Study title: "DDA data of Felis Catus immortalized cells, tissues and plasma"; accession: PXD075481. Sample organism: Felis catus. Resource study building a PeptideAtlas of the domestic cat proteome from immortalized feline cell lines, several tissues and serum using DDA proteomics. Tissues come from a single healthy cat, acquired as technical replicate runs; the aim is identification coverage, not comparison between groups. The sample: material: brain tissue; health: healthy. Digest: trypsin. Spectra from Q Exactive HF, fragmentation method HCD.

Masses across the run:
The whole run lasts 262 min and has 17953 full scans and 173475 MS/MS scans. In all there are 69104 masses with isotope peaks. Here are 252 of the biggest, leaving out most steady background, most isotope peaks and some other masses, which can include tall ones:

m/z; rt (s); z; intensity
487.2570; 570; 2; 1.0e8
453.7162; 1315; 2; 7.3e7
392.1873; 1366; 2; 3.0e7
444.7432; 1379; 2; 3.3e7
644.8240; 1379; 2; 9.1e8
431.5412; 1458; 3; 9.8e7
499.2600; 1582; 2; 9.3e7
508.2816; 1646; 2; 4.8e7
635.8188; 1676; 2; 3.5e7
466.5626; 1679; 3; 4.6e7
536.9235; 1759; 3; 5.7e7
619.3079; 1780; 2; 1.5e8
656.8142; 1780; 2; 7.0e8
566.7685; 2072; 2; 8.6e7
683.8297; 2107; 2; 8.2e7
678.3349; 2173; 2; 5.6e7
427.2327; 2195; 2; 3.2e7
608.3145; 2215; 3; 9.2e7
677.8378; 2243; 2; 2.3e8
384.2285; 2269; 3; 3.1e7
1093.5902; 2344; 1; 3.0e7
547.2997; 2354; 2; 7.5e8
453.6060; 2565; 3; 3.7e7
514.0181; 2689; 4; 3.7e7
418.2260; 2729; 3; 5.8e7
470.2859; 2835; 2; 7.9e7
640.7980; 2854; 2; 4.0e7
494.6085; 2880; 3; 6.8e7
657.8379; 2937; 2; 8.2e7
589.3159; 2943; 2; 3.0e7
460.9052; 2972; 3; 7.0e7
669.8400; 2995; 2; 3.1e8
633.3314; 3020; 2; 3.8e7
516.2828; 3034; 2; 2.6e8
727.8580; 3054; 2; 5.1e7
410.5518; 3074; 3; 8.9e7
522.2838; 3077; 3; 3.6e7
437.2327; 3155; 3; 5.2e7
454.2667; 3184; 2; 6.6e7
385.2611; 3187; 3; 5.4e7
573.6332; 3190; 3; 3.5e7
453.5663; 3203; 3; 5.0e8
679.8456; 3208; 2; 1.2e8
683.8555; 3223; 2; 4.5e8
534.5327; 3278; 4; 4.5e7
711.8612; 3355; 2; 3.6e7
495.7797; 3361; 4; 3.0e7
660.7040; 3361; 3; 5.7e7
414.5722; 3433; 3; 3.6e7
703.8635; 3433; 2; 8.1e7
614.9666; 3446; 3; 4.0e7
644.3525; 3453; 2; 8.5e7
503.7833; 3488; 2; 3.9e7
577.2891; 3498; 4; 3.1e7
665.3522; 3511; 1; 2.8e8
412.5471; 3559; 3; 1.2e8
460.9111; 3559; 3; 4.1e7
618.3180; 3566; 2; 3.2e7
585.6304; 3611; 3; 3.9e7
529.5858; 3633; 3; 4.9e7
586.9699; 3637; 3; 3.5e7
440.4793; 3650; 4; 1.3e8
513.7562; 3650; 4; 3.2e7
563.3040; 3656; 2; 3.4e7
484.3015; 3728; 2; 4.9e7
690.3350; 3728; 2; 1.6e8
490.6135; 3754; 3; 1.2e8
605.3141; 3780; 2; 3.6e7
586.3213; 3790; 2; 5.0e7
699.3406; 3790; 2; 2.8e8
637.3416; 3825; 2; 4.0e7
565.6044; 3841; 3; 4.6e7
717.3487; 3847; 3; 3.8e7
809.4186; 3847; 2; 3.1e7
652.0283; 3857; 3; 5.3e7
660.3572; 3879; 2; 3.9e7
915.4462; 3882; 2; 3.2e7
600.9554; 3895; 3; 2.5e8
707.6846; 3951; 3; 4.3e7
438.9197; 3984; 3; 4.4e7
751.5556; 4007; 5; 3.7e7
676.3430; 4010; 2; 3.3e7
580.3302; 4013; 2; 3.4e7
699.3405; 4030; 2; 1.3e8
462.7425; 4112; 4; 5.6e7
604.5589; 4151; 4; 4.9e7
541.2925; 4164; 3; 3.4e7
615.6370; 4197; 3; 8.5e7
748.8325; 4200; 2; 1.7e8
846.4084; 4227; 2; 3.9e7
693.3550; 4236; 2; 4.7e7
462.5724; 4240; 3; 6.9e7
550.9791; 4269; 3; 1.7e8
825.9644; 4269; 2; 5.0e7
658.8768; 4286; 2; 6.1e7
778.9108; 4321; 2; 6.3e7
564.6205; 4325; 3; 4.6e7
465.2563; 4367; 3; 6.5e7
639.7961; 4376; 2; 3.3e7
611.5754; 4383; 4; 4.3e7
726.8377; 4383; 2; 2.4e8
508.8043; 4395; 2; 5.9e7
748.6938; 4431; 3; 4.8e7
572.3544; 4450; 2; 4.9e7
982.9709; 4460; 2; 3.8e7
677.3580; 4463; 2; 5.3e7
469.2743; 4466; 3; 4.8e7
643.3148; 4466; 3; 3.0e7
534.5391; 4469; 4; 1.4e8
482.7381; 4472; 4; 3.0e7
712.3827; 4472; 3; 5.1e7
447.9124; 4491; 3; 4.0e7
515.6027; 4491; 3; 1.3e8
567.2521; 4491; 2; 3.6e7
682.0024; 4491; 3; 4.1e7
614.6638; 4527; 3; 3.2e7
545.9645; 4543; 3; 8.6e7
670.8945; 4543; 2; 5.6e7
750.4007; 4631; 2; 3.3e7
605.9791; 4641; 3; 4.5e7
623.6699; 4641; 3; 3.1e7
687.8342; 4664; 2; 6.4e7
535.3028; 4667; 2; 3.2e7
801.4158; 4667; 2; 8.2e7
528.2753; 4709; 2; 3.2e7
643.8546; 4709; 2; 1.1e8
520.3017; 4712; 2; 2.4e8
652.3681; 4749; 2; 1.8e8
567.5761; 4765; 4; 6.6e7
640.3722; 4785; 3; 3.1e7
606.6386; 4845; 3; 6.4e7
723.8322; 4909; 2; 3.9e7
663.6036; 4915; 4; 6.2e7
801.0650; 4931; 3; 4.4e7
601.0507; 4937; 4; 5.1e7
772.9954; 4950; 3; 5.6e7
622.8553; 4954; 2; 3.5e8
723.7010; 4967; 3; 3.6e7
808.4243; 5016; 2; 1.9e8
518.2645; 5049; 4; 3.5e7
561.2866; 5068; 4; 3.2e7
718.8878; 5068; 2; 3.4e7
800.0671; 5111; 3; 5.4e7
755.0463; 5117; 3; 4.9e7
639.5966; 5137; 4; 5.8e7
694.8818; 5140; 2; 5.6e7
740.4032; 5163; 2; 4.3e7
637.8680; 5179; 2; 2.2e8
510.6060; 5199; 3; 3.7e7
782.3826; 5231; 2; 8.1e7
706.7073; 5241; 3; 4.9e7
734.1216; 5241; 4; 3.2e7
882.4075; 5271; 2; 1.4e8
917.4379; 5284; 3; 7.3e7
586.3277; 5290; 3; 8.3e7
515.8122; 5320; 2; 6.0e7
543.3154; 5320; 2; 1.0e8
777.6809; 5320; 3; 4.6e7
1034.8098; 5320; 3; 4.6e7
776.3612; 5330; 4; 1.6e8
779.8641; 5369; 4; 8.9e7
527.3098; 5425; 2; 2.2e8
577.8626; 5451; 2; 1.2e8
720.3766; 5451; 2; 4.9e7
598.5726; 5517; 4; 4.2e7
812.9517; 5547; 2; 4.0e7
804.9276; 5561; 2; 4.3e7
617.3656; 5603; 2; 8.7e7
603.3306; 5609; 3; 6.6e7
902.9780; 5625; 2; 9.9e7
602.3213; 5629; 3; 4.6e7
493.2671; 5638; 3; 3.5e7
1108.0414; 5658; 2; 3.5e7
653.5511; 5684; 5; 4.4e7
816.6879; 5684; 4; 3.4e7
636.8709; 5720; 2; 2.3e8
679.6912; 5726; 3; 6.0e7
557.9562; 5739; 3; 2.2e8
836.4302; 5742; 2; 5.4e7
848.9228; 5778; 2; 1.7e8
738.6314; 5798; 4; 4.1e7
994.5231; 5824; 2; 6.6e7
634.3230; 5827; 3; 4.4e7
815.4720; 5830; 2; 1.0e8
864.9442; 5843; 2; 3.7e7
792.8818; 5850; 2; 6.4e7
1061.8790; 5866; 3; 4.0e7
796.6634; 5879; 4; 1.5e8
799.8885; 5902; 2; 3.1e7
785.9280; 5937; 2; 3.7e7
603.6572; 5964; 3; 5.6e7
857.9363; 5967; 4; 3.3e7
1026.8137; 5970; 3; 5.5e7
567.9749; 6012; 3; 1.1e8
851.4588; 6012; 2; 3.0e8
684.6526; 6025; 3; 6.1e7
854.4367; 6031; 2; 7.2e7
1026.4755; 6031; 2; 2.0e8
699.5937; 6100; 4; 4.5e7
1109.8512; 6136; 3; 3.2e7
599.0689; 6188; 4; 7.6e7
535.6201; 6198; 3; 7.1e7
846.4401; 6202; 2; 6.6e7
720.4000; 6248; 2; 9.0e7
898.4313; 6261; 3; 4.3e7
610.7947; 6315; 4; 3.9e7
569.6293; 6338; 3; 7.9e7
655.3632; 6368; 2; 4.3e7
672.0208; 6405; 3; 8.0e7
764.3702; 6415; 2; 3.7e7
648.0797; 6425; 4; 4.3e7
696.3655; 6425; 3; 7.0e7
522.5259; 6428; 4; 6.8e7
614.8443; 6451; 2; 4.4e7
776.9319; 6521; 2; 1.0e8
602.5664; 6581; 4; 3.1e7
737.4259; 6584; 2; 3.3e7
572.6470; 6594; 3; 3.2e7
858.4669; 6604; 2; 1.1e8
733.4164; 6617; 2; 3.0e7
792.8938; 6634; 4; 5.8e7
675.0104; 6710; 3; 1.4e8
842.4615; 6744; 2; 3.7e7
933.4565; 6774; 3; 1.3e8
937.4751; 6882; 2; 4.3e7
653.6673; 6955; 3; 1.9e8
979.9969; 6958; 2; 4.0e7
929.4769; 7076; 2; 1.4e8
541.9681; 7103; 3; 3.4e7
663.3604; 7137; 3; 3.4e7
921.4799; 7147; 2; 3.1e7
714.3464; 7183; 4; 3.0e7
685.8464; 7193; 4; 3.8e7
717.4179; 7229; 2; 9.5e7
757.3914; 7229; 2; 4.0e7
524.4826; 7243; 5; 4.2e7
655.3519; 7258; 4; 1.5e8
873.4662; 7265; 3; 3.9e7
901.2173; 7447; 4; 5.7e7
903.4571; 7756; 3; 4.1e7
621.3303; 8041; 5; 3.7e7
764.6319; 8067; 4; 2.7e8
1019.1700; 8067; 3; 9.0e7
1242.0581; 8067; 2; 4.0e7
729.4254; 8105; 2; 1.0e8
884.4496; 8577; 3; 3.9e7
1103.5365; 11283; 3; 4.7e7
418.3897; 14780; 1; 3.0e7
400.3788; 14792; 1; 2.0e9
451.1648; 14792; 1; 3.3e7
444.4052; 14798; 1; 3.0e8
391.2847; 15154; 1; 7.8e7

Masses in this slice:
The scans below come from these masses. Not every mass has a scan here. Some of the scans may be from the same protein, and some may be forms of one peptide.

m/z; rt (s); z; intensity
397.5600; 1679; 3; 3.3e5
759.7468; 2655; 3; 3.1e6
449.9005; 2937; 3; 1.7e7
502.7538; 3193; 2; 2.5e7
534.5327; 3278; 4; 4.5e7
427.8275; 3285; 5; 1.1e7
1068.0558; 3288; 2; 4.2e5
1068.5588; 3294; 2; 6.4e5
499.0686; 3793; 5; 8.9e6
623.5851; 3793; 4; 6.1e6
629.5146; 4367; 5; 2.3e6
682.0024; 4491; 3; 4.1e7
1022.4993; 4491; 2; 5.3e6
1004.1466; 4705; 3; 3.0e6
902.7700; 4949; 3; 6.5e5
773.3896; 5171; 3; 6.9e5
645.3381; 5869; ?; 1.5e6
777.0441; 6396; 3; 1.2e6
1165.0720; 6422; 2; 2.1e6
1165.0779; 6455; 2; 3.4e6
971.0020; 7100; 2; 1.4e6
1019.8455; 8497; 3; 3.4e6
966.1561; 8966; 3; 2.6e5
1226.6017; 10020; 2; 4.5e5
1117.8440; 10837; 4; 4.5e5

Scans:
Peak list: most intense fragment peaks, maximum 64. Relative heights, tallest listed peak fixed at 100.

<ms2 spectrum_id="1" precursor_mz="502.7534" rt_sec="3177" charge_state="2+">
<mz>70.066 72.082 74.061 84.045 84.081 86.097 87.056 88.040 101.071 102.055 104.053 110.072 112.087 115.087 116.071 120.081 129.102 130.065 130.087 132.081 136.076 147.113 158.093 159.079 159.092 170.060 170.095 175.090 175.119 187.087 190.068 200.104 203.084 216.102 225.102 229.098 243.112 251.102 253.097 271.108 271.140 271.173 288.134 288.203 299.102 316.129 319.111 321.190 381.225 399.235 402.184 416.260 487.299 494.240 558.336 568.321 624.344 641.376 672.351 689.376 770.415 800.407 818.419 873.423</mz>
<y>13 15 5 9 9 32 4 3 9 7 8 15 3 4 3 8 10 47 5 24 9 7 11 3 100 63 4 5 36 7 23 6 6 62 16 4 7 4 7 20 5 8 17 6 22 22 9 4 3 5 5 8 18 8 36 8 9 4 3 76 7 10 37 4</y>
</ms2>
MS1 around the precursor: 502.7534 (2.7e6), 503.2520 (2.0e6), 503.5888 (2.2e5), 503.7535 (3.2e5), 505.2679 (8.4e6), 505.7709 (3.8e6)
Top candidate: WEMAAQLR (near certain, 99%)
Peak identities:
mz,ion
84.045,imm E-H2O
86.097,imm L/I
101.071,imm Q
102.055,imm E
104.053,imm M
112.087,imm R-NH3
158.093,y_1-NH3
159.092,imm W
175.090,internal MA-CO
175.119,y_1
200.104,internal AQ
203.084,internal MA
271.140,internal AAQ
271.173,y_2-NH3
288.134,a_2
288.203,y_2
316.129,b_2
399.235,y_3-NH3
416.260,y_3
487.299,y_4
494.240,prec-NH3 2+
558.336,y_5
672.351,y_6-NH3
689.376,y_6
800.407,y_7-H2O
818.419,y_7

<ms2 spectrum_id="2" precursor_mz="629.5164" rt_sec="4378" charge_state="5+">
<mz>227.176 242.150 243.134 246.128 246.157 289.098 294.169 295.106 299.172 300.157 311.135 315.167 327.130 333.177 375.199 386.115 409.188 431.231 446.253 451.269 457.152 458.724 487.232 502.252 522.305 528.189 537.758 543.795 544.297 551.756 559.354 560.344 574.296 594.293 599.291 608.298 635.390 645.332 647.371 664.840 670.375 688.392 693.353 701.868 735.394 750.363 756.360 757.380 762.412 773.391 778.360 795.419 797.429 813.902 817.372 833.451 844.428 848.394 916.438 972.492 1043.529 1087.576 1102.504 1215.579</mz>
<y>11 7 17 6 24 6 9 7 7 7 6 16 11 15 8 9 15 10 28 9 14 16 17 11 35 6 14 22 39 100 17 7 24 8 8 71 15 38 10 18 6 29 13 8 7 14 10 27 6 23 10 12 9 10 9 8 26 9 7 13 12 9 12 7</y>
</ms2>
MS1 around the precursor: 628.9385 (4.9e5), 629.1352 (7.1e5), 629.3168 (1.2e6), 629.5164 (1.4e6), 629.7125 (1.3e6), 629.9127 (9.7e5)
Top candidate: RHHQEEVGELLGQIQGC(+57.02)GAAQAQAQAEAR as its M+1 isotope (very likely, 95%)
Peak identities:
mz,ion
227.176,internal LL
242.150,internal QI
243.134,internal EL
246.157,y_2
289.098,internal C(+57.02)GA
294.169,b_2
299.172,internal LGQ
300.157,internal GEL
375.199,y_3
409.188,b_6 2+
431.231,b_3
458.724,b_7 2+
487.232,b_8 2+
551.756,b_9 2+
574.296,y_5
599.291,b_10-H2O 2+
608.298,b_10 2+
645.332,y_6
664.840,b_11 2+
693.353,b_12 2+
756.360,y_7-NH3
757.380,b_13 2+
773.391,y_7
817.372,b_6
844.428,y_8
916.438,b_7
972.492,y_9
1043.529,y_10
1102.504,b_9
1215.579,b_10

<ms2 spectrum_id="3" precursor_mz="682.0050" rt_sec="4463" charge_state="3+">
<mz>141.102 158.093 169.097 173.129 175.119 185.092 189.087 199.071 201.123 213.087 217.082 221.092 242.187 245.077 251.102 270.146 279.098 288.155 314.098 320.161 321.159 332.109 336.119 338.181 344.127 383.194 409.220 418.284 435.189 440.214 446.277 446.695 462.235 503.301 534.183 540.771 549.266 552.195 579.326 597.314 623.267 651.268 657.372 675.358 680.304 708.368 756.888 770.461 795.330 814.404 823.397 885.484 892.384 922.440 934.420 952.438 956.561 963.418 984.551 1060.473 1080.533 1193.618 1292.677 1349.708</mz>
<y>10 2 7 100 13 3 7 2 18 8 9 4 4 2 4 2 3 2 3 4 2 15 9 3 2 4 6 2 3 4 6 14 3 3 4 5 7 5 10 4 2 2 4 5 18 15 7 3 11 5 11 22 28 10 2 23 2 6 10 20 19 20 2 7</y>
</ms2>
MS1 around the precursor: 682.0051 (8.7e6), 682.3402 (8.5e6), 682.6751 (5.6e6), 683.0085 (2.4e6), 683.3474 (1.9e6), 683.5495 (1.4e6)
Top candidate: SLSEDYGVLKEDEGIAYR (near certain, 99%)
Peak identities:
mz,ion
158.093,y_1-NH3
173.129,a_2
175.119,y_1
189.087,internal SE-CO
199.071,internal SE-H2O
201.123,b_2
217.082,internal SE
221.092,internal YG
242.187,internal LK
245.077,internal ED
251.102,internal DY-CO
270.146,b_3-H2O
279.098,internal DY
288.155,b_3
314.098,internal SED-H2O
320.161,internal YGV
321.159,y_2-NH3
332.109,internal SED
336.119,internal DYG
338.181,y_2
409.220,y_3
435.189,internal DYGV
540.771,y_9 2+
579.326,y_5
597.314,y_10 2+
675.358,y_12 2+
708.368,y_6
756.888,y_13 2+
814.404,y_14 2+
823.397,y_7
922.440,y_16 2+
934.420,y_8-H2O
952.438,y_8
1080.533,y_9
1193.618,y_10
1292.677,y_11
1349.708,y_12

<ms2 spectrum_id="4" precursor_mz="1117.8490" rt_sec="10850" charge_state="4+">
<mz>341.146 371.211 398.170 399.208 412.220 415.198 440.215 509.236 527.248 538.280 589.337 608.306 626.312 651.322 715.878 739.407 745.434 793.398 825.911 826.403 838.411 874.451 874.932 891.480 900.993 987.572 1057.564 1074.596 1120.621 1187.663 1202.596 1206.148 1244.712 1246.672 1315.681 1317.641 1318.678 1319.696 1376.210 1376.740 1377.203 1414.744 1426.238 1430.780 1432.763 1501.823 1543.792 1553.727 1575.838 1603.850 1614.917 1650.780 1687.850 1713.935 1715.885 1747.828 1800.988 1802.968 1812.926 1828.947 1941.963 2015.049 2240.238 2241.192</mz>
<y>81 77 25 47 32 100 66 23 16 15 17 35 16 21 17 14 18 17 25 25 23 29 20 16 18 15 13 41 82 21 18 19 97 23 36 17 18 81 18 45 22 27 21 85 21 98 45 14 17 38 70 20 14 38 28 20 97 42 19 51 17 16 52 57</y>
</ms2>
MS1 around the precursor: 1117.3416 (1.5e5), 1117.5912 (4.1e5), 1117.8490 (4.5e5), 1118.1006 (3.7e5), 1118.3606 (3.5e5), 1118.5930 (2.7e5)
Top candidate: WVEVGNSGIFRPEMLLPMGLPENVSVIAWGLSLERPTMIK as its M+2 isotope (likely, 80%) / WVEVGNSGIFRPEMLLPMGLPEN(+0.98)VSVIAWGLSLERPTMIK as its M+1 isotope (long shot, 5%)
Peak identities, taking the likeliest candidate:
mz,ion
341.146,internal PEN
371.211,internal IAW
399.208,internal LPMG
415.198,b_3
440.215,internal PENV
527.248,internal PENVS
589.337,y_5
626.312,internal PENVSV
745.434,y_6
900.993,y_16 2+
987.572,y_8
1057.564,y_9-NH3
1074.596,y_9
1120.621,y_20 2+
1187.663,y_10
1244.712,y_11
1319.696,y_24 2+
1377.203,b_25 2+
1430.780,y_12
1501.823,y_13
1614.917,y_14
1687.850,b_31-H2O 2+
1715.885,b_15
1800.988,y_16
1828.947,b_16
2240.238,y_20

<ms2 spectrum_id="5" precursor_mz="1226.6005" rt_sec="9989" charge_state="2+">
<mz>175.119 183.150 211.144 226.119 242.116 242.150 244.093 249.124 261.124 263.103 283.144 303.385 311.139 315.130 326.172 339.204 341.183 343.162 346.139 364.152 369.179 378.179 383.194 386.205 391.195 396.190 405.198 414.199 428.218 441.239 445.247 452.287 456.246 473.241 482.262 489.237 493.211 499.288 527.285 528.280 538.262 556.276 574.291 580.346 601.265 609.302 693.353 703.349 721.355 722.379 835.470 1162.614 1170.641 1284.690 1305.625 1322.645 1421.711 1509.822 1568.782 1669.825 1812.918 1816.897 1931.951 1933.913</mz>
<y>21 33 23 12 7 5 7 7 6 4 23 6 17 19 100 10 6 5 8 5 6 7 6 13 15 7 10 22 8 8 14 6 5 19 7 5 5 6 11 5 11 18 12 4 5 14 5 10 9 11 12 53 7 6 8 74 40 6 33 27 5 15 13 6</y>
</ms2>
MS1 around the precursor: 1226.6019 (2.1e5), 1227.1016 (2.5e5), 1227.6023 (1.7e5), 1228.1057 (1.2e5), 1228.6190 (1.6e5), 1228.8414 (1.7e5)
Top candidate: FYPLDFTFVC(+57.02)PTEIIAFSER (near certain, 99%)
Peak identities:
mz,ion
175.119,y_1
183.150,internal PL-CO
211.144,internal PL
249.124,internal FT
261.124,internal YP
263.103,internal DF
283.144,a_2
311.139,b_2
326.172,internal PLD
346.139,internal DFT-H2O
364.152,internal DFT
378.179,internal FTF-H2O
391.195,y_3
396.190,internal FTF
441.239,internal PTEI
473.241,internal PLDF
489.237,internal YPLD
538.262,y_4
574.291,internal PLDFT
609.302,y_5
721.355,internal PLDFTF
722.379,y_6
835.470,y_7
1162.614,y_10
1305.625,y_11-NH3
1322.645,y_11
1421.711,y_12
1568.782,y_13
1669.825,y_14
1816.897,y_15

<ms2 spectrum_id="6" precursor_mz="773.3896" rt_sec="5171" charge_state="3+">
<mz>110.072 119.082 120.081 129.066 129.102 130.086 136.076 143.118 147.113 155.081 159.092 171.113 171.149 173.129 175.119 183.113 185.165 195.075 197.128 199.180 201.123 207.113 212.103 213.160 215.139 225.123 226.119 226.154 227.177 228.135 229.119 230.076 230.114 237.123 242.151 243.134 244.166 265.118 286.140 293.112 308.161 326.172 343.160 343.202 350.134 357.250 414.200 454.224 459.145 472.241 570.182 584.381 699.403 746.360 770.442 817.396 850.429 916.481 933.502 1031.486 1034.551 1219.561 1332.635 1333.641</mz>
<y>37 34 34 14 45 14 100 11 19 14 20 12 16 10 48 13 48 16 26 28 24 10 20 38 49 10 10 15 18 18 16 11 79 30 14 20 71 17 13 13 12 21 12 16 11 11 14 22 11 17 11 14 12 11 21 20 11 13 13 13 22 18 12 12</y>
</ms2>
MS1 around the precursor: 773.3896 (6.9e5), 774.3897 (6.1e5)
Top candidate: EITQIQDNNDITYADLNLPK (near certain, 99%)
Peak identities:
mz,ion
129.102,y_1-H2O
130.086,y_1-NH3
136.076,imm Y
147.113,y_1
215.139,a_2
225.123,b_2-H2O
226.154,y_2-H2O
243.134,b_2
244.166,y_2
326.172,b_3-H2O
343.160,internal NDI
350.134,internal YAD
357.250,y_3
414.200,internal ADLN
459.145,internal DNND
472.241,b_4
584.381,y_5
699.403,y_6
770.442,y_7
916.481,y_8-NH3
933.502,y_8
1034.551,y_9

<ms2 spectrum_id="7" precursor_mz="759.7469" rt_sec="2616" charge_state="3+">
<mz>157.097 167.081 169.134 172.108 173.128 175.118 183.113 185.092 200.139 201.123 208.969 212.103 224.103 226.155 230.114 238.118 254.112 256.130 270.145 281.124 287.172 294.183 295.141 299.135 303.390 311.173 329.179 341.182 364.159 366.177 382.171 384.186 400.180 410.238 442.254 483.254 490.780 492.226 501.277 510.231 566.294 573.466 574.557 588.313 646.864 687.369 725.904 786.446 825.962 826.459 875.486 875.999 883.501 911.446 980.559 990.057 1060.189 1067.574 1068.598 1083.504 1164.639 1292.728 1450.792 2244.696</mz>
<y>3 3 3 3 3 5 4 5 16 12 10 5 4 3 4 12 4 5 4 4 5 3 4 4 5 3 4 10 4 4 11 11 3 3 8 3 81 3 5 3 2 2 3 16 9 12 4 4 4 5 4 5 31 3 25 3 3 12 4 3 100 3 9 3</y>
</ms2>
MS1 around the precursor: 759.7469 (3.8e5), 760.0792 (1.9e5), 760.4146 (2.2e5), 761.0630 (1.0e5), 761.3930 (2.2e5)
Top candidate: SGPGTQVTVSAKPSPPVVSGPTAR (near certain, 98%)
Peak identities:
mz,ion
157.097,internal PS-CO
167.081,internal PS-H2O
173.128,internal VT-CO
175.118,y_1
183.113,internal VT-H2O
185.092,internal PS
200.139,internal AK
201.123,internal VT
212.103,internal GPG
224.103,b_3-H2O
226.155,internal KP
230.114,internal TQ
238.118,internal PGT-H2O
256.130,internal PGT
270.145,internal PTA
281.124,b_4-H2O
287.172,internal SAK
294.183,internal PPV
299.135,b_4
311.173,internal TQV-H2O
329.179,internal TQV
341.182,internal VSGP
382.171,b_5-H2O
384.186,internal PGTQ
400.180,b_5
410.238,internal KPSP
442.254,y_9 2+
483.254,internal PGTQV
490.780,y_10 2+
501.277,y_5
510.231,b_6-H2O
588.313,y_6
646.864,y_13 2+
687.369,y_7
725.904,y_15 2+
786.446,y_8
825.962,y_17 2+
826.459,y_17 2+ isotope
875.486,y_18 2+
883.501,y_9
980.559,y_10
990.057,y_20 2+
1067.574,y_11
1164.639,y_12
1292.728,y_13
1450.792,y_15

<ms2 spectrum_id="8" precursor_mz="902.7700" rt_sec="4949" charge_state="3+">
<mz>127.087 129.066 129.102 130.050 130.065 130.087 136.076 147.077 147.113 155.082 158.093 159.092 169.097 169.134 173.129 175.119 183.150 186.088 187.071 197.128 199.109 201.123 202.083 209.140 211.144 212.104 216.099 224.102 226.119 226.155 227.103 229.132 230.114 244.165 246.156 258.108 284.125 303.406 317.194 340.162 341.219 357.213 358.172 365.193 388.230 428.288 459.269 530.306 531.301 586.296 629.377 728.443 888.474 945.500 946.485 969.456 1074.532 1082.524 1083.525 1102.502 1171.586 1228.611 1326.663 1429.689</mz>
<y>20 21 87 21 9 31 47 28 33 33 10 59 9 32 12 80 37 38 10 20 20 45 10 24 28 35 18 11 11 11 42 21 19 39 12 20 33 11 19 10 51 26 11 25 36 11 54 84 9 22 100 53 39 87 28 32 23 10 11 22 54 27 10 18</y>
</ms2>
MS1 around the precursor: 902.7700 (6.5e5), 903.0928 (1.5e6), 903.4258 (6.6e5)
Top candidate: GAGATSSTDSLDTLSNGPEGC(+57.02)VVAAAAAR (near certain, 99%)
Peak identities:
mz,ion
127.087,internal GP-CO
129.066,b_2
155.082,internal GP
158.093,a_3
173.129,internal SL-CO
175.119,y_1
186.088,b_3
187.071,internal EG
199.109,internal PE-CO
201.123,internal SL
202.083,internal SN
212.104,internal GAT-H2O
227.103,internal PE
229.132,y_2-NH3
230.114,internal GAT
246.156,y_2
284.125,internal GPE
317.194,y_3
340.162,b_5-H2O
341.219,internal VVAA
358.172,b_5
388.230,y_4
459.269,y_5
530.306,y_6
586.296,y_12 2+
629.377,y_7
728.443,y_8
888.474,y_9
945.500,y_10
1074.532,y_11
1171.586,y_12
1228.611,y_13
1429.689,y_15

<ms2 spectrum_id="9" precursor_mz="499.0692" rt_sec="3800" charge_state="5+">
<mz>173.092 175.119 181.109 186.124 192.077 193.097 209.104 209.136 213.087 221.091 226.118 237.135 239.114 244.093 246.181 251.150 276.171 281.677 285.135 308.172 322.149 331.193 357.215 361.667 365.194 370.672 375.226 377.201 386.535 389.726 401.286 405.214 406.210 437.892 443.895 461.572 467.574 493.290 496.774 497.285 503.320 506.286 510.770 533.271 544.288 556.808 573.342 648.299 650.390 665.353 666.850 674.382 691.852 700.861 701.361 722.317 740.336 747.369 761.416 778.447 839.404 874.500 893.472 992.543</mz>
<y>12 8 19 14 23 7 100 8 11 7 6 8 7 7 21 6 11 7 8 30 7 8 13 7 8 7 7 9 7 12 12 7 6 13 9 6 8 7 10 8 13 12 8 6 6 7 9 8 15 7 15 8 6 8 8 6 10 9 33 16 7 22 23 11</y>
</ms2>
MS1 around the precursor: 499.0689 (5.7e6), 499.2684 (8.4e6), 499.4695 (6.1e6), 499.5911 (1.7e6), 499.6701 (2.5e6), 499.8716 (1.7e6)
Top candidate: AHVGKPAPDFHATAVVDGAFKEVK (near certain, 99%)
Peak identities:
mz,ion
173.092,internal AT
181.109,a_2
186.124,internal GK
209.104,b_2
213.087,internal PD
237.135,internal HV
244.093,internal DGA
246.181,y_2
276.171,internal FK
285.135,internal FH
308.172,b_3
331.193,b_7 2+
357.215,y_3-H2O
365.194,b_4
375.226,y_3
386.535,b_11 3+
389.726,y_7 2+
405.214,internal FKE
443.895,b_13 3+
467.574,b_14 3+
493.290,b_5
496.774,y_9 2+
503.320,y_4
510.770,b_10 2+
650.390,y_5
691.852,b_14-H2O 2+
700.861,b_14 2+
701.361,b_14 2+ isotope
761.416,y_7-NH3
778.447,y_7
893.472,y_8
992.543,y_9

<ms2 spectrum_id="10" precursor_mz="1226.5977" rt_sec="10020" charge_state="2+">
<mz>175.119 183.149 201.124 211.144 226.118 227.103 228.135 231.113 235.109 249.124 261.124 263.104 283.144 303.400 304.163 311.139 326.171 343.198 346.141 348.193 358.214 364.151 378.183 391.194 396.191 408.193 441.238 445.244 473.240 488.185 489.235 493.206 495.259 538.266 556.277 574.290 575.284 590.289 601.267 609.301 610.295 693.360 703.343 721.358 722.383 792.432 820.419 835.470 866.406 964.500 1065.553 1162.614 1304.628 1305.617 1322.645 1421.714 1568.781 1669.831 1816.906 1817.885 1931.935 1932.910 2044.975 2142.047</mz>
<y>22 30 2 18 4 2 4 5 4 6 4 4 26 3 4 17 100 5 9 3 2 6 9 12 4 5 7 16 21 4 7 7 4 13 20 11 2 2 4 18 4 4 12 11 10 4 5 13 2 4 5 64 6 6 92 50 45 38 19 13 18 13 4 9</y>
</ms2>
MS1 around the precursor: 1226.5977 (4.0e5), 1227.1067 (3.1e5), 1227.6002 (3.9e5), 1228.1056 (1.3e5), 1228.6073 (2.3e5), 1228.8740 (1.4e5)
Same precursor as scan 5. Recurring here: that scan's y_6, y_7, y_10, y_11, y_12, y_13, y_14 and y_15.
Top candidate: FYPLDFTFVC(+57.02)PTEIIAFSER (near certain, 99%)
Peak identities:
mz,ion
175.119,y_1
183.149,internal PL-CO
211.144,internal PL
231.113,internal FT-H2O
235.109,internal FS
249.124,internal FT
261.124,internal YP
263.104,internal DF
283.144,a_2
304.163,y_2
311.139,b_2
326.171,internal PLD
346.141,internal DFT-H2O
348.193,internal TFV
364.151,internal DFT
378.183,internal FTF-H2O
391.194,y_3
396.191,internal FTF
408.193,b_3
441.238,internal PTEI
473.240,internal PLDF
488.185,internal C(+57.02)PTE
489.235,internal YPLD
495.259,internal FTFV
538.266,y_4
574.290,internal PLDFT
609.301,y_5
721.358,internal PLDFTF
722.383,y_6
835.470,y_7
866.406,b_7-H2O
964.500,y_8
1065.553,y_9
1162.614,y_10
1304.628,y_11-H2O
1305.617,y_11-NH3
1322.645,y_11
1421.714,y_12
1568.781,y_13
1669.831,y_14
1816.906,y_15
1931.935,y_16
2142.047,y_18

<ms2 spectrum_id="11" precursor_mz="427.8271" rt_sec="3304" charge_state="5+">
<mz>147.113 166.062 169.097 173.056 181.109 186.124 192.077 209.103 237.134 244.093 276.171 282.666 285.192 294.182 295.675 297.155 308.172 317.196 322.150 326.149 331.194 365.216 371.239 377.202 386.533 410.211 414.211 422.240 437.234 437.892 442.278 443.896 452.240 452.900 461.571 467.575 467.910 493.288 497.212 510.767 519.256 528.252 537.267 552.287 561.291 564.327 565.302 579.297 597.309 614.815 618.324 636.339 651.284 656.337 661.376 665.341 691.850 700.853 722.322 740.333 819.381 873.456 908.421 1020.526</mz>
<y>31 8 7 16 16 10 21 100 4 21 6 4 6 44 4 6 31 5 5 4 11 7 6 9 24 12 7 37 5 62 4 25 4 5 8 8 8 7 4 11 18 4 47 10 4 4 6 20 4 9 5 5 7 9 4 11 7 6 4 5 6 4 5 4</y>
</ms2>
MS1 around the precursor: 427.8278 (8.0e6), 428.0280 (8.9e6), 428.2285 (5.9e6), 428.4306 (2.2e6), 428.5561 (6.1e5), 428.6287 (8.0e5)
Against scan 9, the neutral mass is about 356.21 Da lighter. The peaks in common include scan 9's b_3, b_5, b_7 2+, b_10 2+, b_11 3+, b_13 3+, b_14 2+ and b_14 3+. Shifted by that mass: that scan's y_4 to 147.113 (y_1 here), y_5 to 294.182 (y_2 here), y_7 to 422.240 (y_4 here), y_8 to 537.267 (y_5 here), y_9 to 636.339 (y_6 here).
Top candidate: AHVGKPAPDFHATAVVDGAFK (near certain, 99%)
Peak identities:
mz,ion
147.113,y_1
169.097,internal PA
173.056,internal DG
181.109,a_2
186.124,internal GK
209.103,b_2
237.134,internal HV
244.093,internal DGA
276.171,y_2-H2O
285.192,internal VGK
294.182,y_2
295.675,b_6 2+
308.172,b_3
331.194,b_7 2+
365.216,y_3
386.533,b_11 3+
410.211,b_12 3+
422.240,y_4
437.234,b_9 2+
443.896,b_13 3+
467.575,b_14 3+
467.910,b_14 3+ isotope
493.288,b_5
497.212,internal PDFH
510.767,b_10 2+
519.256,y_5-H2O
537.267,y_5
579.297,b_11 2+
614.815,b_12 2+
618.324,y_6-H2O
636.339,y_6
656.337,b_13-H2O 2+
661.376,b_7
665.341,b_13 2+
691.850,b_14-H2O 2+
700.853,b_14 2+
873.456,b_9
1020.526,b_10

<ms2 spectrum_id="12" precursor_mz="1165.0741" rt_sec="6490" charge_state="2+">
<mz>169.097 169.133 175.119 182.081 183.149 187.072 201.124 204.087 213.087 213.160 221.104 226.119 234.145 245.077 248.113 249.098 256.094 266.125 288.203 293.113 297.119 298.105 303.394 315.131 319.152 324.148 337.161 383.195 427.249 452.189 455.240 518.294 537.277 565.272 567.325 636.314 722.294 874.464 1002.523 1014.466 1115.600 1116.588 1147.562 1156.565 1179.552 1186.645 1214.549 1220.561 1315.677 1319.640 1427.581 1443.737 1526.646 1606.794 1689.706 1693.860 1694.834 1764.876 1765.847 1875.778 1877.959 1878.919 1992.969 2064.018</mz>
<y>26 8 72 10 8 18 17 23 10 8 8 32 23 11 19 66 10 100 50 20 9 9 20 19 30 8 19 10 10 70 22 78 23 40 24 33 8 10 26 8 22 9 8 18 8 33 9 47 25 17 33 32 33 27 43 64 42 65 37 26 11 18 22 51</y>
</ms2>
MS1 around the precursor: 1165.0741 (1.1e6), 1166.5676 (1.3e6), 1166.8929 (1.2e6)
Top candidate: HQADIASYQEAIQQLDTELR (near certain, 99%)
Peak identities:
mz,ion
175.119,y_1
187.072,internal AD
248.113,b_2-H2O
249.098,b_2-NH3
266.125,b_2
288.203,y_2
315.131,internal QAD
319.152,b_3-H2O
337.161,b_3
452.189,b_4
518.294,y_4
537.277,a_5
565.272,b_5
636.314,b_6
874.464,y_7
1002.523,y_8
1014.466,b_9
1115.600,y_9
1156.565,prec-NH3 2+
1186.645,y_10
1214.549,b_11
1315.677,y_11
1443.737,y_12
1606.794,y_13
1693.860,y_14
1764.876,y_15
1877.959,y_16
1992.969,y_17
2064.018,y_18

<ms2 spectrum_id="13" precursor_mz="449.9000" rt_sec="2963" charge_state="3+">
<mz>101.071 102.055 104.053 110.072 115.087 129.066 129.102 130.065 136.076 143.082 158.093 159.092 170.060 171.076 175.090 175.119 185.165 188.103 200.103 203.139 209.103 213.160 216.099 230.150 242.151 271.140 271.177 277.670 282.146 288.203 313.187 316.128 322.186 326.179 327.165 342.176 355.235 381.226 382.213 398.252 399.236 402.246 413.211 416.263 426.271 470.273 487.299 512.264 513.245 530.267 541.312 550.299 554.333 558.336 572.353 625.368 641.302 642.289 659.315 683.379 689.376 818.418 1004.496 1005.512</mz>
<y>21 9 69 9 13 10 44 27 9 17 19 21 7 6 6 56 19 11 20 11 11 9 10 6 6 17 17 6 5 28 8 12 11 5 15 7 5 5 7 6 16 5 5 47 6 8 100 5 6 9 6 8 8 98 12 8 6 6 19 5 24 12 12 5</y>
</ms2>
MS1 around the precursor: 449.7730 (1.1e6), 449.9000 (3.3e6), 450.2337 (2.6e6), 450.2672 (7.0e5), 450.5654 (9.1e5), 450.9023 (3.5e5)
Compared with scan 1, the neutral mass is about 343.19 Da heavier. Recurring here: that scan's y_1, y_2, y_3, y_4, y_5, y_6 and y_7. Shifted by that mass: scan 1's b_2 to 659.315 (b_5 here).
Top candidate: NTKWEMAAQLR (near certain, 99%)
Peak identities:
mz,ion
101.071,imm Q
102.055,imm E
104.053,imm M
115.087,internal AA-CO
143.082,internal AA
158.093,y_1-NH3
159.092,imm W
175.119,y_1
188.103,a_2
200.103,internal AQ
216.099,b_2
230.150,internal TK
242.151,internal QL
271.140,internal AAQ
271.177,y_2-NH3
288.203,y_2
313.187,internal AQL
316.128,internal WE
326.179,b_3-H2O
327.165,b_3-NH3
398.252,y_3-H2O
399.236,y_3-NH3
416.263,y_3
470.273,y_4-NH3
487.299,y_4
512.264,b_4-H2O
513.245,b_4-NH3
530.267,b_4
541.312,y_5-NH3
558.336,y_5
641.302,b_5-H2O
642.289,b_5-NH3
659.315,b_5
689.376,y_6
818.418,y_7
1004.496,y_8

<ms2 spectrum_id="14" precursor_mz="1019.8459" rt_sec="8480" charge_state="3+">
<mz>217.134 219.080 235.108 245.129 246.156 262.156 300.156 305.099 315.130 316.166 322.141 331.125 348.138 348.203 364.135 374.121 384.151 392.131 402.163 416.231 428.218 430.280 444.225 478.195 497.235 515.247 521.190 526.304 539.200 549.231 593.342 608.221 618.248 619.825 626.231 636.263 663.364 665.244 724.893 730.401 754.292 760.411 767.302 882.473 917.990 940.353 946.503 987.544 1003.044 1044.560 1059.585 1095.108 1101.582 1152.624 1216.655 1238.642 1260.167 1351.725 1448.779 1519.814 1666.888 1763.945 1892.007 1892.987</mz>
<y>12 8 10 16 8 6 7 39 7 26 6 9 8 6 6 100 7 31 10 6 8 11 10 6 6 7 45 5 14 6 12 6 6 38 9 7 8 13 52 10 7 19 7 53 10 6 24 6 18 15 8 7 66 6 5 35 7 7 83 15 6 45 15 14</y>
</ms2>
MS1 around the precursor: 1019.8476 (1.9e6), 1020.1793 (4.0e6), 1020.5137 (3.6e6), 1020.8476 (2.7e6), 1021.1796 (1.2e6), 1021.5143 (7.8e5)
Top candidate: (+42.01)-MMSFSGADALLGAPFAPLHGGGSLHYALAR (near certain, 99%)
Peak identities:
mz,ion
217.134,internal PF-CO
219.080,internal MS
235.108,internal SF
245.129,internal PF
246.156,y_2
300.156,internal DAL
305.099,b_2
315.130,internal GADA
316.166,internal APF
322.141,internal SFS
331.125,internal SGAD
348.203,internal PLH
364.135,a_3
374.121,b_3-H2O
392.131,b_3
430.280,y_4
521.190,b_4-H2O
526.304,internal PFAPL
539.200,b_4
593.342,y_5
608.221,b_5-H2O
619.825,y_12 2+
626.231,b_5
663.364,internal PFAPLH
665.244,b_6-H2O
724.893,y_14 2+
730.401,y_6
754.292,b_7
760.411,y_15 2+
882.473,y_17 2+
917.990,y_18 2+
940.353,b_9
946.503,y_19 2+
987.544,y_9
1003.044,y_20 2+
1044.560,y_10
1059.585,y_21 2+
1095.108,y_22 2+
1101.582,y_11
1152.624,y_23 2+
1216.655,y_25 2+
1238.642,y_12
1260.167,y_26 2+
1351.725,y_13
1448.779,y_14
1519.814,y_15
1666.888,y_16
1763.945,y_17
1892.007,y_19

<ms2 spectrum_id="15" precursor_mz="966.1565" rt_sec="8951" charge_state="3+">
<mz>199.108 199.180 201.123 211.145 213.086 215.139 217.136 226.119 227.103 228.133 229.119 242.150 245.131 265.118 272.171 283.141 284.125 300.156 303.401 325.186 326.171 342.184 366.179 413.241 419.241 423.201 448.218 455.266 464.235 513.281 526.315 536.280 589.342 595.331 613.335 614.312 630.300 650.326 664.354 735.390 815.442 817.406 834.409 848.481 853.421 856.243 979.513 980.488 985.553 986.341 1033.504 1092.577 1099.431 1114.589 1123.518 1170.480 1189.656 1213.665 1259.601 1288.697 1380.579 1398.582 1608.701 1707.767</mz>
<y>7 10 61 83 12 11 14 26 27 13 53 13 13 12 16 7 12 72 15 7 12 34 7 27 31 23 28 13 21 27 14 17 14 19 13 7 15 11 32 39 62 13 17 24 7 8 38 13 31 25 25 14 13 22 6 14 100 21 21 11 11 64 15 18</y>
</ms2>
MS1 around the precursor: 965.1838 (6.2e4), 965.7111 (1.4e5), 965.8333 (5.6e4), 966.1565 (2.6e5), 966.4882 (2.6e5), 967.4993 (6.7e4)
Top candidate: DIAILQC(+57.02)HGDC(+57.02)DPLVPLMIASLTSEK (near certain, 99%)
Peak identities:
mz,ion
201.123,a_2
211.145,internal PL
213.086,internal DP
215.139,internal LT
217.136,internal LM-CO
229.119,b_2
242.150,internal LQ
245.131,internal LM
300.156,b_3
326.171,internal DPL
342.184,internal PLM
413.241,b_4
455.266,internal PLMI
464.235,y_4
526.315,b_5
595.331,y_11 2+
613.335,internal PLMIAS
664.354,y_6
735.390,y_7
848.481,y_8
979.513,y_9
1033.504,y_19-NH3 2+
1092.577,y_10
1123.518,b_10
1189.656,y_11
1288.697,y_12
1380.579,b_12-H2O
1398.582,b_12
1608.701,b_14
1707.767,b_15

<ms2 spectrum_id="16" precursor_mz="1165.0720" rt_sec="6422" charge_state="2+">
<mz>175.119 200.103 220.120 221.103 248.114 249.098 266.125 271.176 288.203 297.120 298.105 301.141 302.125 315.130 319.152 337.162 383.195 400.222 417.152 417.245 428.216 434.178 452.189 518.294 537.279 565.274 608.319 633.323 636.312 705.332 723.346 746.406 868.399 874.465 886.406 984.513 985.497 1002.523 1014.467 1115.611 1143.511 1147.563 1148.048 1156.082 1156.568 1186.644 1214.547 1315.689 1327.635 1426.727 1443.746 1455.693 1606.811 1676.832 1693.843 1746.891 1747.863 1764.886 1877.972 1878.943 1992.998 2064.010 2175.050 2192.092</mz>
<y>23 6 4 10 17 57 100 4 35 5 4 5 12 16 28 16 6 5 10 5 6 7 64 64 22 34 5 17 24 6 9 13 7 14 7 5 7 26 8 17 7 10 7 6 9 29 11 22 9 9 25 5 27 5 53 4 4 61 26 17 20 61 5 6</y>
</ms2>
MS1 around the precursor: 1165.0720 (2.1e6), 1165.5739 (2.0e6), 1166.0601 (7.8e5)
Same precursor as scan 12. The peaks in common include that scan's y_10, y_11, y_12, y_13, y_14, y_15, y_16 and y_17.
Top candidate: HQADIASYQEAIQQLDTELR (near certain, 99%)
Peak identities:
mz,ion
175.119,y_1
200.103,internal QA
248.114,b_2-H2O
249.098,b_2-NH3
266.125,b_2
271.176,y_2-NH3
288.203,y_2
315.130,internal QAD
319.152,b_3-H2O
337.162,b_3
400.222,y_3-NH3
417.245,y_3
428.216,internal QADI
434.178,b_4-H2O
452.189,b_4
518.294,y_4
537.279,a_5
565.274,b_5
608.319,a_6
633.323,y_5
636.312,b_6
705.332,b_7-H2O
723.346,b_7
746.406,y_6
868.399,b_8-H2O
874.465,y_7
886.406,b_8
984.513,y_8-H2O
985.497,y_8-NH3
1002.523,y_8
1014.467,b_9
1115.611,y_9
1143.511,b_10
1156.082,prec-H2O 2+
1156.568,prec-NH3 2+
1186.644,y_10
1214.547,b_11
1315.689,y_11
1327.635,b_12
1426.727,y_12-NH3
1443.746,y_12
1455.693,b_13
1606.811,y_13
1693.843,y_14
1747.863,y_15-NH3
1764.886,y_15
1877.972,y_16
1992.998,y_17
2175.050,y_19-NH3
2192.092,y_19

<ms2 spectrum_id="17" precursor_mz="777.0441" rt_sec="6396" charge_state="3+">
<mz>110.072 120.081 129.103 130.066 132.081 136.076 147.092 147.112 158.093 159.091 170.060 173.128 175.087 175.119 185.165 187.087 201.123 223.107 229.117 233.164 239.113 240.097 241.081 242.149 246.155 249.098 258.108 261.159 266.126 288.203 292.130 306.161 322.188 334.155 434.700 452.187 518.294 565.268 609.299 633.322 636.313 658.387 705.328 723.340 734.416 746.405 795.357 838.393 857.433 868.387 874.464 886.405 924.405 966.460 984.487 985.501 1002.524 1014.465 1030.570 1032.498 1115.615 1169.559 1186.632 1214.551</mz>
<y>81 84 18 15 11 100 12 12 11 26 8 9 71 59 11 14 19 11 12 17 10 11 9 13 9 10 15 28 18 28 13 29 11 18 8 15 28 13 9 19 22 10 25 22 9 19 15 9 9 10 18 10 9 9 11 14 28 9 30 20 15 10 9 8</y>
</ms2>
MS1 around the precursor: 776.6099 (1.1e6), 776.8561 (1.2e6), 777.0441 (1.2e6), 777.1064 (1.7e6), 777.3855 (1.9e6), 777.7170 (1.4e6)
The same neutral mass as scan 16, at another charge and at about the same time. The peaks in common include scan 16's y_2, y_4, y_5, y_6, y_7, y_8, y_9 and y_10.
Top candidate: HQADIASYQEAIQQLDTELR (near certain, 99%)
Peak identities:
mz,ion
110.072,imm H
136.076,imm Y
158.093,y_1-NH3
175.119,y_1
201.123,internal DI-CO
229.117,internal DI
240.097,internal QE-H2O
242.149,internal IQ
249.098,b_2-NH3
258.108,internal QE
266.126,b_2
288.203,y_2
292.130,internal YQ
434.700,b_8-H2O 2+
452.187,b_4
518.294,y_4
565.268,b_5
633.322,y_5
636.313,b_6
705.328,b_7-H2O
723.340,b_7
746.405,y_6
857.433,y_7-NH3
868.387,b_8-H2O
874.464,y_7
886.405,b_8
985.501,y_8-NH3
1002.524,y_8
1014.465,b_9
1032.498,y_18 2+
1115.615,y_9
1186.632,y_10
1214.551,b_11

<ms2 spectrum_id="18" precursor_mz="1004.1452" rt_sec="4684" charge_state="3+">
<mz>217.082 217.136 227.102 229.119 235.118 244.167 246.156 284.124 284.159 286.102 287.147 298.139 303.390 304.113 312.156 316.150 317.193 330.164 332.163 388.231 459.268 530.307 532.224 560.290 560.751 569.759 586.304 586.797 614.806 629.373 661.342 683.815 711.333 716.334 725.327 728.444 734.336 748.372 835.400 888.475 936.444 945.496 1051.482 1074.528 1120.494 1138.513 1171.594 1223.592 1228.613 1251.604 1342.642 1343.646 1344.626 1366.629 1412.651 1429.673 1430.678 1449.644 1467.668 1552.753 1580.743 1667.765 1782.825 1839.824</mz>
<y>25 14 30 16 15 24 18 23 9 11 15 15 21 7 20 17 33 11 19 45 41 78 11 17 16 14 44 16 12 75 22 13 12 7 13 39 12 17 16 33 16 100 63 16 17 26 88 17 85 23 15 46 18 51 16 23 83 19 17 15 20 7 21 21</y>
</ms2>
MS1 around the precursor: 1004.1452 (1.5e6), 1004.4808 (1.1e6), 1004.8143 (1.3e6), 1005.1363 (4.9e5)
Against scan 8, this peptide measures about 304.13 Da heavier. Shared peaks include scan 8's y_7, y_8, y_9, y_10, y_11, y_12, y_12 2+ and y_13.
Top candidate: FRGAGATSSTDSLDTLSN(+0.98)GPEGC(+57.02)VVAAAAAR (near certain, 98%)
Peak identities:
mz,ion
217.082,internal TD
227.102,internal PE
229.119,internal LD
246.156,y_2
284.124,internal GPE
286.102,internal STD-H2O
287.147,b_2-NH3
298.139,internal DSL-H2O
304.113,internal STD
312.156,internal LDT-H2O
316.150,internal DSL
317.193,y_3
330.164,internal LDT
388.231,y_4
459.268,y_5
530.307,y_6
560.290,b_6
560.751,b_12-H2O 2+
569.759,b_12 2+
586.304,y_12 2+
614.806,y_13 2+
629.373,y_7
661.342,b_7
683.815,b_14 2+
725.327,b_15-H2O 2+
728.444,y_8
734.336,b_15 2+
748.372,b_8
835.400,b_9
888.475,y_9
936.444,b_10
945.496,y_10
1051.482,b_11
1074.528,y_11
1120.494,b_12-H2O
1138.513,b_12
1171.594,y_12
1228.613,y_13
1251.604,b_13
1343.646,y_14
1366.629,b_14
1412.651,y_15-H2O
1430.678,y_15
1449.644,b_15-H2O
1467.668,b_15
1552.753,a_16
1580.743,b_16
1667.765,b_17
1782.825,b_18
1839.824,b_19

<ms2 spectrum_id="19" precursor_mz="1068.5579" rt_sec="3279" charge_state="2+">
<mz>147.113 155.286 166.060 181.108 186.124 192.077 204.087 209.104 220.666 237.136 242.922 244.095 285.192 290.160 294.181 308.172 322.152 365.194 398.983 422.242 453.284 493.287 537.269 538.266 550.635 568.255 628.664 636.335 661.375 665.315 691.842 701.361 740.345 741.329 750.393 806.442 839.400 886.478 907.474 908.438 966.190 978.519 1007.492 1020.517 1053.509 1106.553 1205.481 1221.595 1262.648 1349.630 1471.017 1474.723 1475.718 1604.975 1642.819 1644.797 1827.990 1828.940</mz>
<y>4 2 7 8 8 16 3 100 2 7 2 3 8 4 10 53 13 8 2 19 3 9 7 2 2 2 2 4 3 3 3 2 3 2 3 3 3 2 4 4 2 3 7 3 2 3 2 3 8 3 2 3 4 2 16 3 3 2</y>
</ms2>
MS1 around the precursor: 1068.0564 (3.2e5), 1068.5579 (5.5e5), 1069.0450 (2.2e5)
Top candidate: AHVGKPAPDFHATAVVDGAFK as its M+1 isotope (near certain, 99%)
Peak identities:
mz,ion
147.113,y_1
181.108,a_2
186.124,internal GK
209.104,b_2
237.136,internal HV
244.095,internal DGA
285.192,internal VGK
290.160,b_3-H2O
294.181,y_2
308.172,b_3
365.194,b_4
422.242,y_4
493.287,b_5
537.269,y_5
568.255,internal PDFHA
636.335,y_6
661.375,b_7
691.842,b_14-H2O 2+
750.393,b_15 2+
806.442,y_8
907.474,y_9
978.519,y_10
1020.517,b_10
1262.648,y_12
1474.723,y_14
1475.718,y_14 isotope
1642.819,y_16

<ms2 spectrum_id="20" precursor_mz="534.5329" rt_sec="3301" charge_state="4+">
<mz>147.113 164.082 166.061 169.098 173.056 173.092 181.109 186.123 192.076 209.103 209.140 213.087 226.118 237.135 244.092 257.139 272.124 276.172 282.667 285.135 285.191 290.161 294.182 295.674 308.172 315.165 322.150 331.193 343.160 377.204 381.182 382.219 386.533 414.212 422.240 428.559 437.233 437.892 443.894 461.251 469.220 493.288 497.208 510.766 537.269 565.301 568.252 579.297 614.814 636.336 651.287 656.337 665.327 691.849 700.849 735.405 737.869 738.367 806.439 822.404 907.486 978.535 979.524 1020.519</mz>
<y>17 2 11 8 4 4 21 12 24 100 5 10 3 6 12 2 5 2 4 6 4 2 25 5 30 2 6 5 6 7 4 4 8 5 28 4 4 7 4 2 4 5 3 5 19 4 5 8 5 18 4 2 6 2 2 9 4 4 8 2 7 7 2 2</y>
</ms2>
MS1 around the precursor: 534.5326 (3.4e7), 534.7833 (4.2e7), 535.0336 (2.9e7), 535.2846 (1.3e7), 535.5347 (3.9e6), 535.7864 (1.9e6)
The same neutral mass as scan 11, in a different charge state and at about the same time. Recurring here: that scan's b_12 2+, b_13 3+, b_14 2+, y_1, y_2, y_4, y_5 and y_6.
Top candidate: AHVGKPAPDFHATAVVDGAFK (near certain, 99%)
Peak identities:
mz,ion
147.113,y_1
169.098,internal PA
173.056,internal DG
173.092,internal AT
181.109,a_2
186.123,internal GK
209.103,b_2
209.140,internal HV-CO
213.087,internal PD
237.135,internal HV
244.092,internal DGA
257.139,internal FH-CO
272.124,internal VDG
276.172,y_2-H2O
285.135,internal FH
285.191,internal VGK
290.161,b_3-H2O
294.182,y_2
295.674,b_6 2+
308.172,b_3
331.193,b_7 2+
343.160,internal VDGA
386.533,b_11 3+
422.240,y_4
437.233,b_9 2+
443.894,b_13 3+
493.288,b_5
510.766,b_10 2+
537.269,y_5
568.252,internal PDFHA
579.297,b_11 2+
614.814,b_12 2+
636.336,y_6
656.337,b_13-H2O 2+
691.849,b_14-H2O 2+
700.849,b_14 2+
735.405,y_7
737.869,y_14 2+
738.367,y_14 2+ isotope
806.439,y_8
907.486,y_9
978.535,y_10
1020.519,b_10

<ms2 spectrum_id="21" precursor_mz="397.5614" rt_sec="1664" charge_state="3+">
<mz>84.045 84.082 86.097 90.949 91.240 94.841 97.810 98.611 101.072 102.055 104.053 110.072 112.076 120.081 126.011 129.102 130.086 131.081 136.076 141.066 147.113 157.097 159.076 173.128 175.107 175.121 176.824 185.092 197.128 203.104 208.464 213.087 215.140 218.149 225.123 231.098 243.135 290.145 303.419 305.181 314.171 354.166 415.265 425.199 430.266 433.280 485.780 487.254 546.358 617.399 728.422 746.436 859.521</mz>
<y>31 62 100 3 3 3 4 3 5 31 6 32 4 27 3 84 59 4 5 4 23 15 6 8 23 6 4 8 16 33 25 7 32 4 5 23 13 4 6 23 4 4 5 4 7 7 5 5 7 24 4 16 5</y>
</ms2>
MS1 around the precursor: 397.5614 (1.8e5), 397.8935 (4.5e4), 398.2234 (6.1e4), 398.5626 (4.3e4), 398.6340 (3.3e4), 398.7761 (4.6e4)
Top candidate: TTELEALKGTK (near certain, 99%)
Peak identities:
mz,ion
84.045,imm E-H2O
84.082,imm K-NH3
86.097,imm L/I
102.055,imm E
129.102,y_1-H2O
130.086,y_1-NH3
131.081,internal GT-CO
141.066,internal GT-H2O
147.113,y_1
159.076,internal GT
175.107,a_2
185.092,b_2-H2O
203.104,b_2
213.087,internal TE-H2O
215.140,internal EL-CO
225.123,internal EL-H2O
231.098,internal TE
243.135,internal EL
305.181,y_3
314.171,internal LEA
415.265,y_4-H2O
430.266,y_8 2+
433.280,y_4
485.780,y_9-H2O 2+
546.358,y_5
617.399,y_6
728.422,y_7-H2O
746.436,y_7
859.521,y_8

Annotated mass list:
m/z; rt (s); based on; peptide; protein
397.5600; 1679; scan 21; TTELEALKGTK; NEFH
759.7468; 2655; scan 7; SGPGTQVTVSAKPSPPVVSGPTAR; SIRPA
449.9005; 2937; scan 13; NTKWEMAAQLR; NEFH
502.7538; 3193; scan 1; WEMAAQLR; NEFH
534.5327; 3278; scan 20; AHVGKPAPDFHATAVVDGAFK; PRDX2
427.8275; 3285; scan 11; AHVGKPAPDFHATAVVDGAFK; PRDX2
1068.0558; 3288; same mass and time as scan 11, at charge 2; AHVGKPAPDFHATAVVDGAFK; PRDX2
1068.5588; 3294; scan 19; AHVGKPAPDFHATAVVDGAFK as its M+1 isotope; PRDX2
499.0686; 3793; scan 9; AHVGKPAPDFHATAVVDGAFKEVK; PRDX2
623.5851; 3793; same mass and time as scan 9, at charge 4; AHVGKPAPDFHATAVVDGAFKEVK; PRDX2
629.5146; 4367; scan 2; RHHQEEVGELLGQIQGC(+57.02)GAAQAQAQAEAR as its M+1 isotope; NEFH
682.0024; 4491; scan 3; SLSEDYGVLKEDEGIAYR; PRDX2
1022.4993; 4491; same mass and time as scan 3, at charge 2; SLSEDYGVLKEDEGIAYR; PRDX2
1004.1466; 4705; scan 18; FRGAGATSSTDSLDTLSN(+0.98)GPEGC(+57.02)VVAAAAAR; NEFH
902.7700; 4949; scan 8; GAGATSSTDSLDTLSNGPEGC(+57.02)VVAAAAAR; NEFH
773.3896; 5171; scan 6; EITQIQDNNDITYADLNLPK; SIRPA
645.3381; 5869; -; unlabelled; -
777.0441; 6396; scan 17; HQADIASYQEAIQQLDTELR; NEFH
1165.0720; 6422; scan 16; HQADIASYQEAIQQLDTELR; NEFH
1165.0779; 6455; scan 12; HQADIASYQEAIQQLDTELR; NEFH
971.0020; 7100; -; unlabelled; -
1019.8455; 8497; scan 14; (+42.01)-MMSFSGADALLGAPFAPLHGGGSLHYALAR; NEFH
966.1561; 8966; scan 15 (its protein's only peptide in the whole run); DIAILQC(+57.02)HGDC(+57.02)DPLVPLMIASLTSEK; PCBP3 (rests on one peptide)
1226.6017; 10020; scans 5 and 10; FYPLDFTFVC(+57.02)PTEIIAFSER; PRDX2
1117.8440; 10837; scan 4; WVEVGNSGIFRPEMLLPMGLPENVSVIAWGLSLERPTMIK as its M+2 isotope (uncertain); FARSA

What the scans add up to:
- Scans 1, 2, 8, 12, 13, 14, 16, 17, 18 and 21: 8 peptides of IF rod domain-containing protein (NEFH, A0ABI7ZCU4). These scans cover residues 1-30, 62-92, 229-257, 326-336 and 350-380 of its 1098 residues.
- Scans 3, 5, 9, 10, 11, 19 and 20: 4 peptides of Peroxiredoxin-2 (PRDX2, A0ABI8ARQ5). These scans cover residues 6-29, 42-61 and 110-127 of its 198 residues.
- Scans 6 and 7: 2 peptides of Ig-like domain-containing protein (SIRPA, A0ABI8ALJ4). These scans cover residues 136-159 and 426-445 of its 513 residues.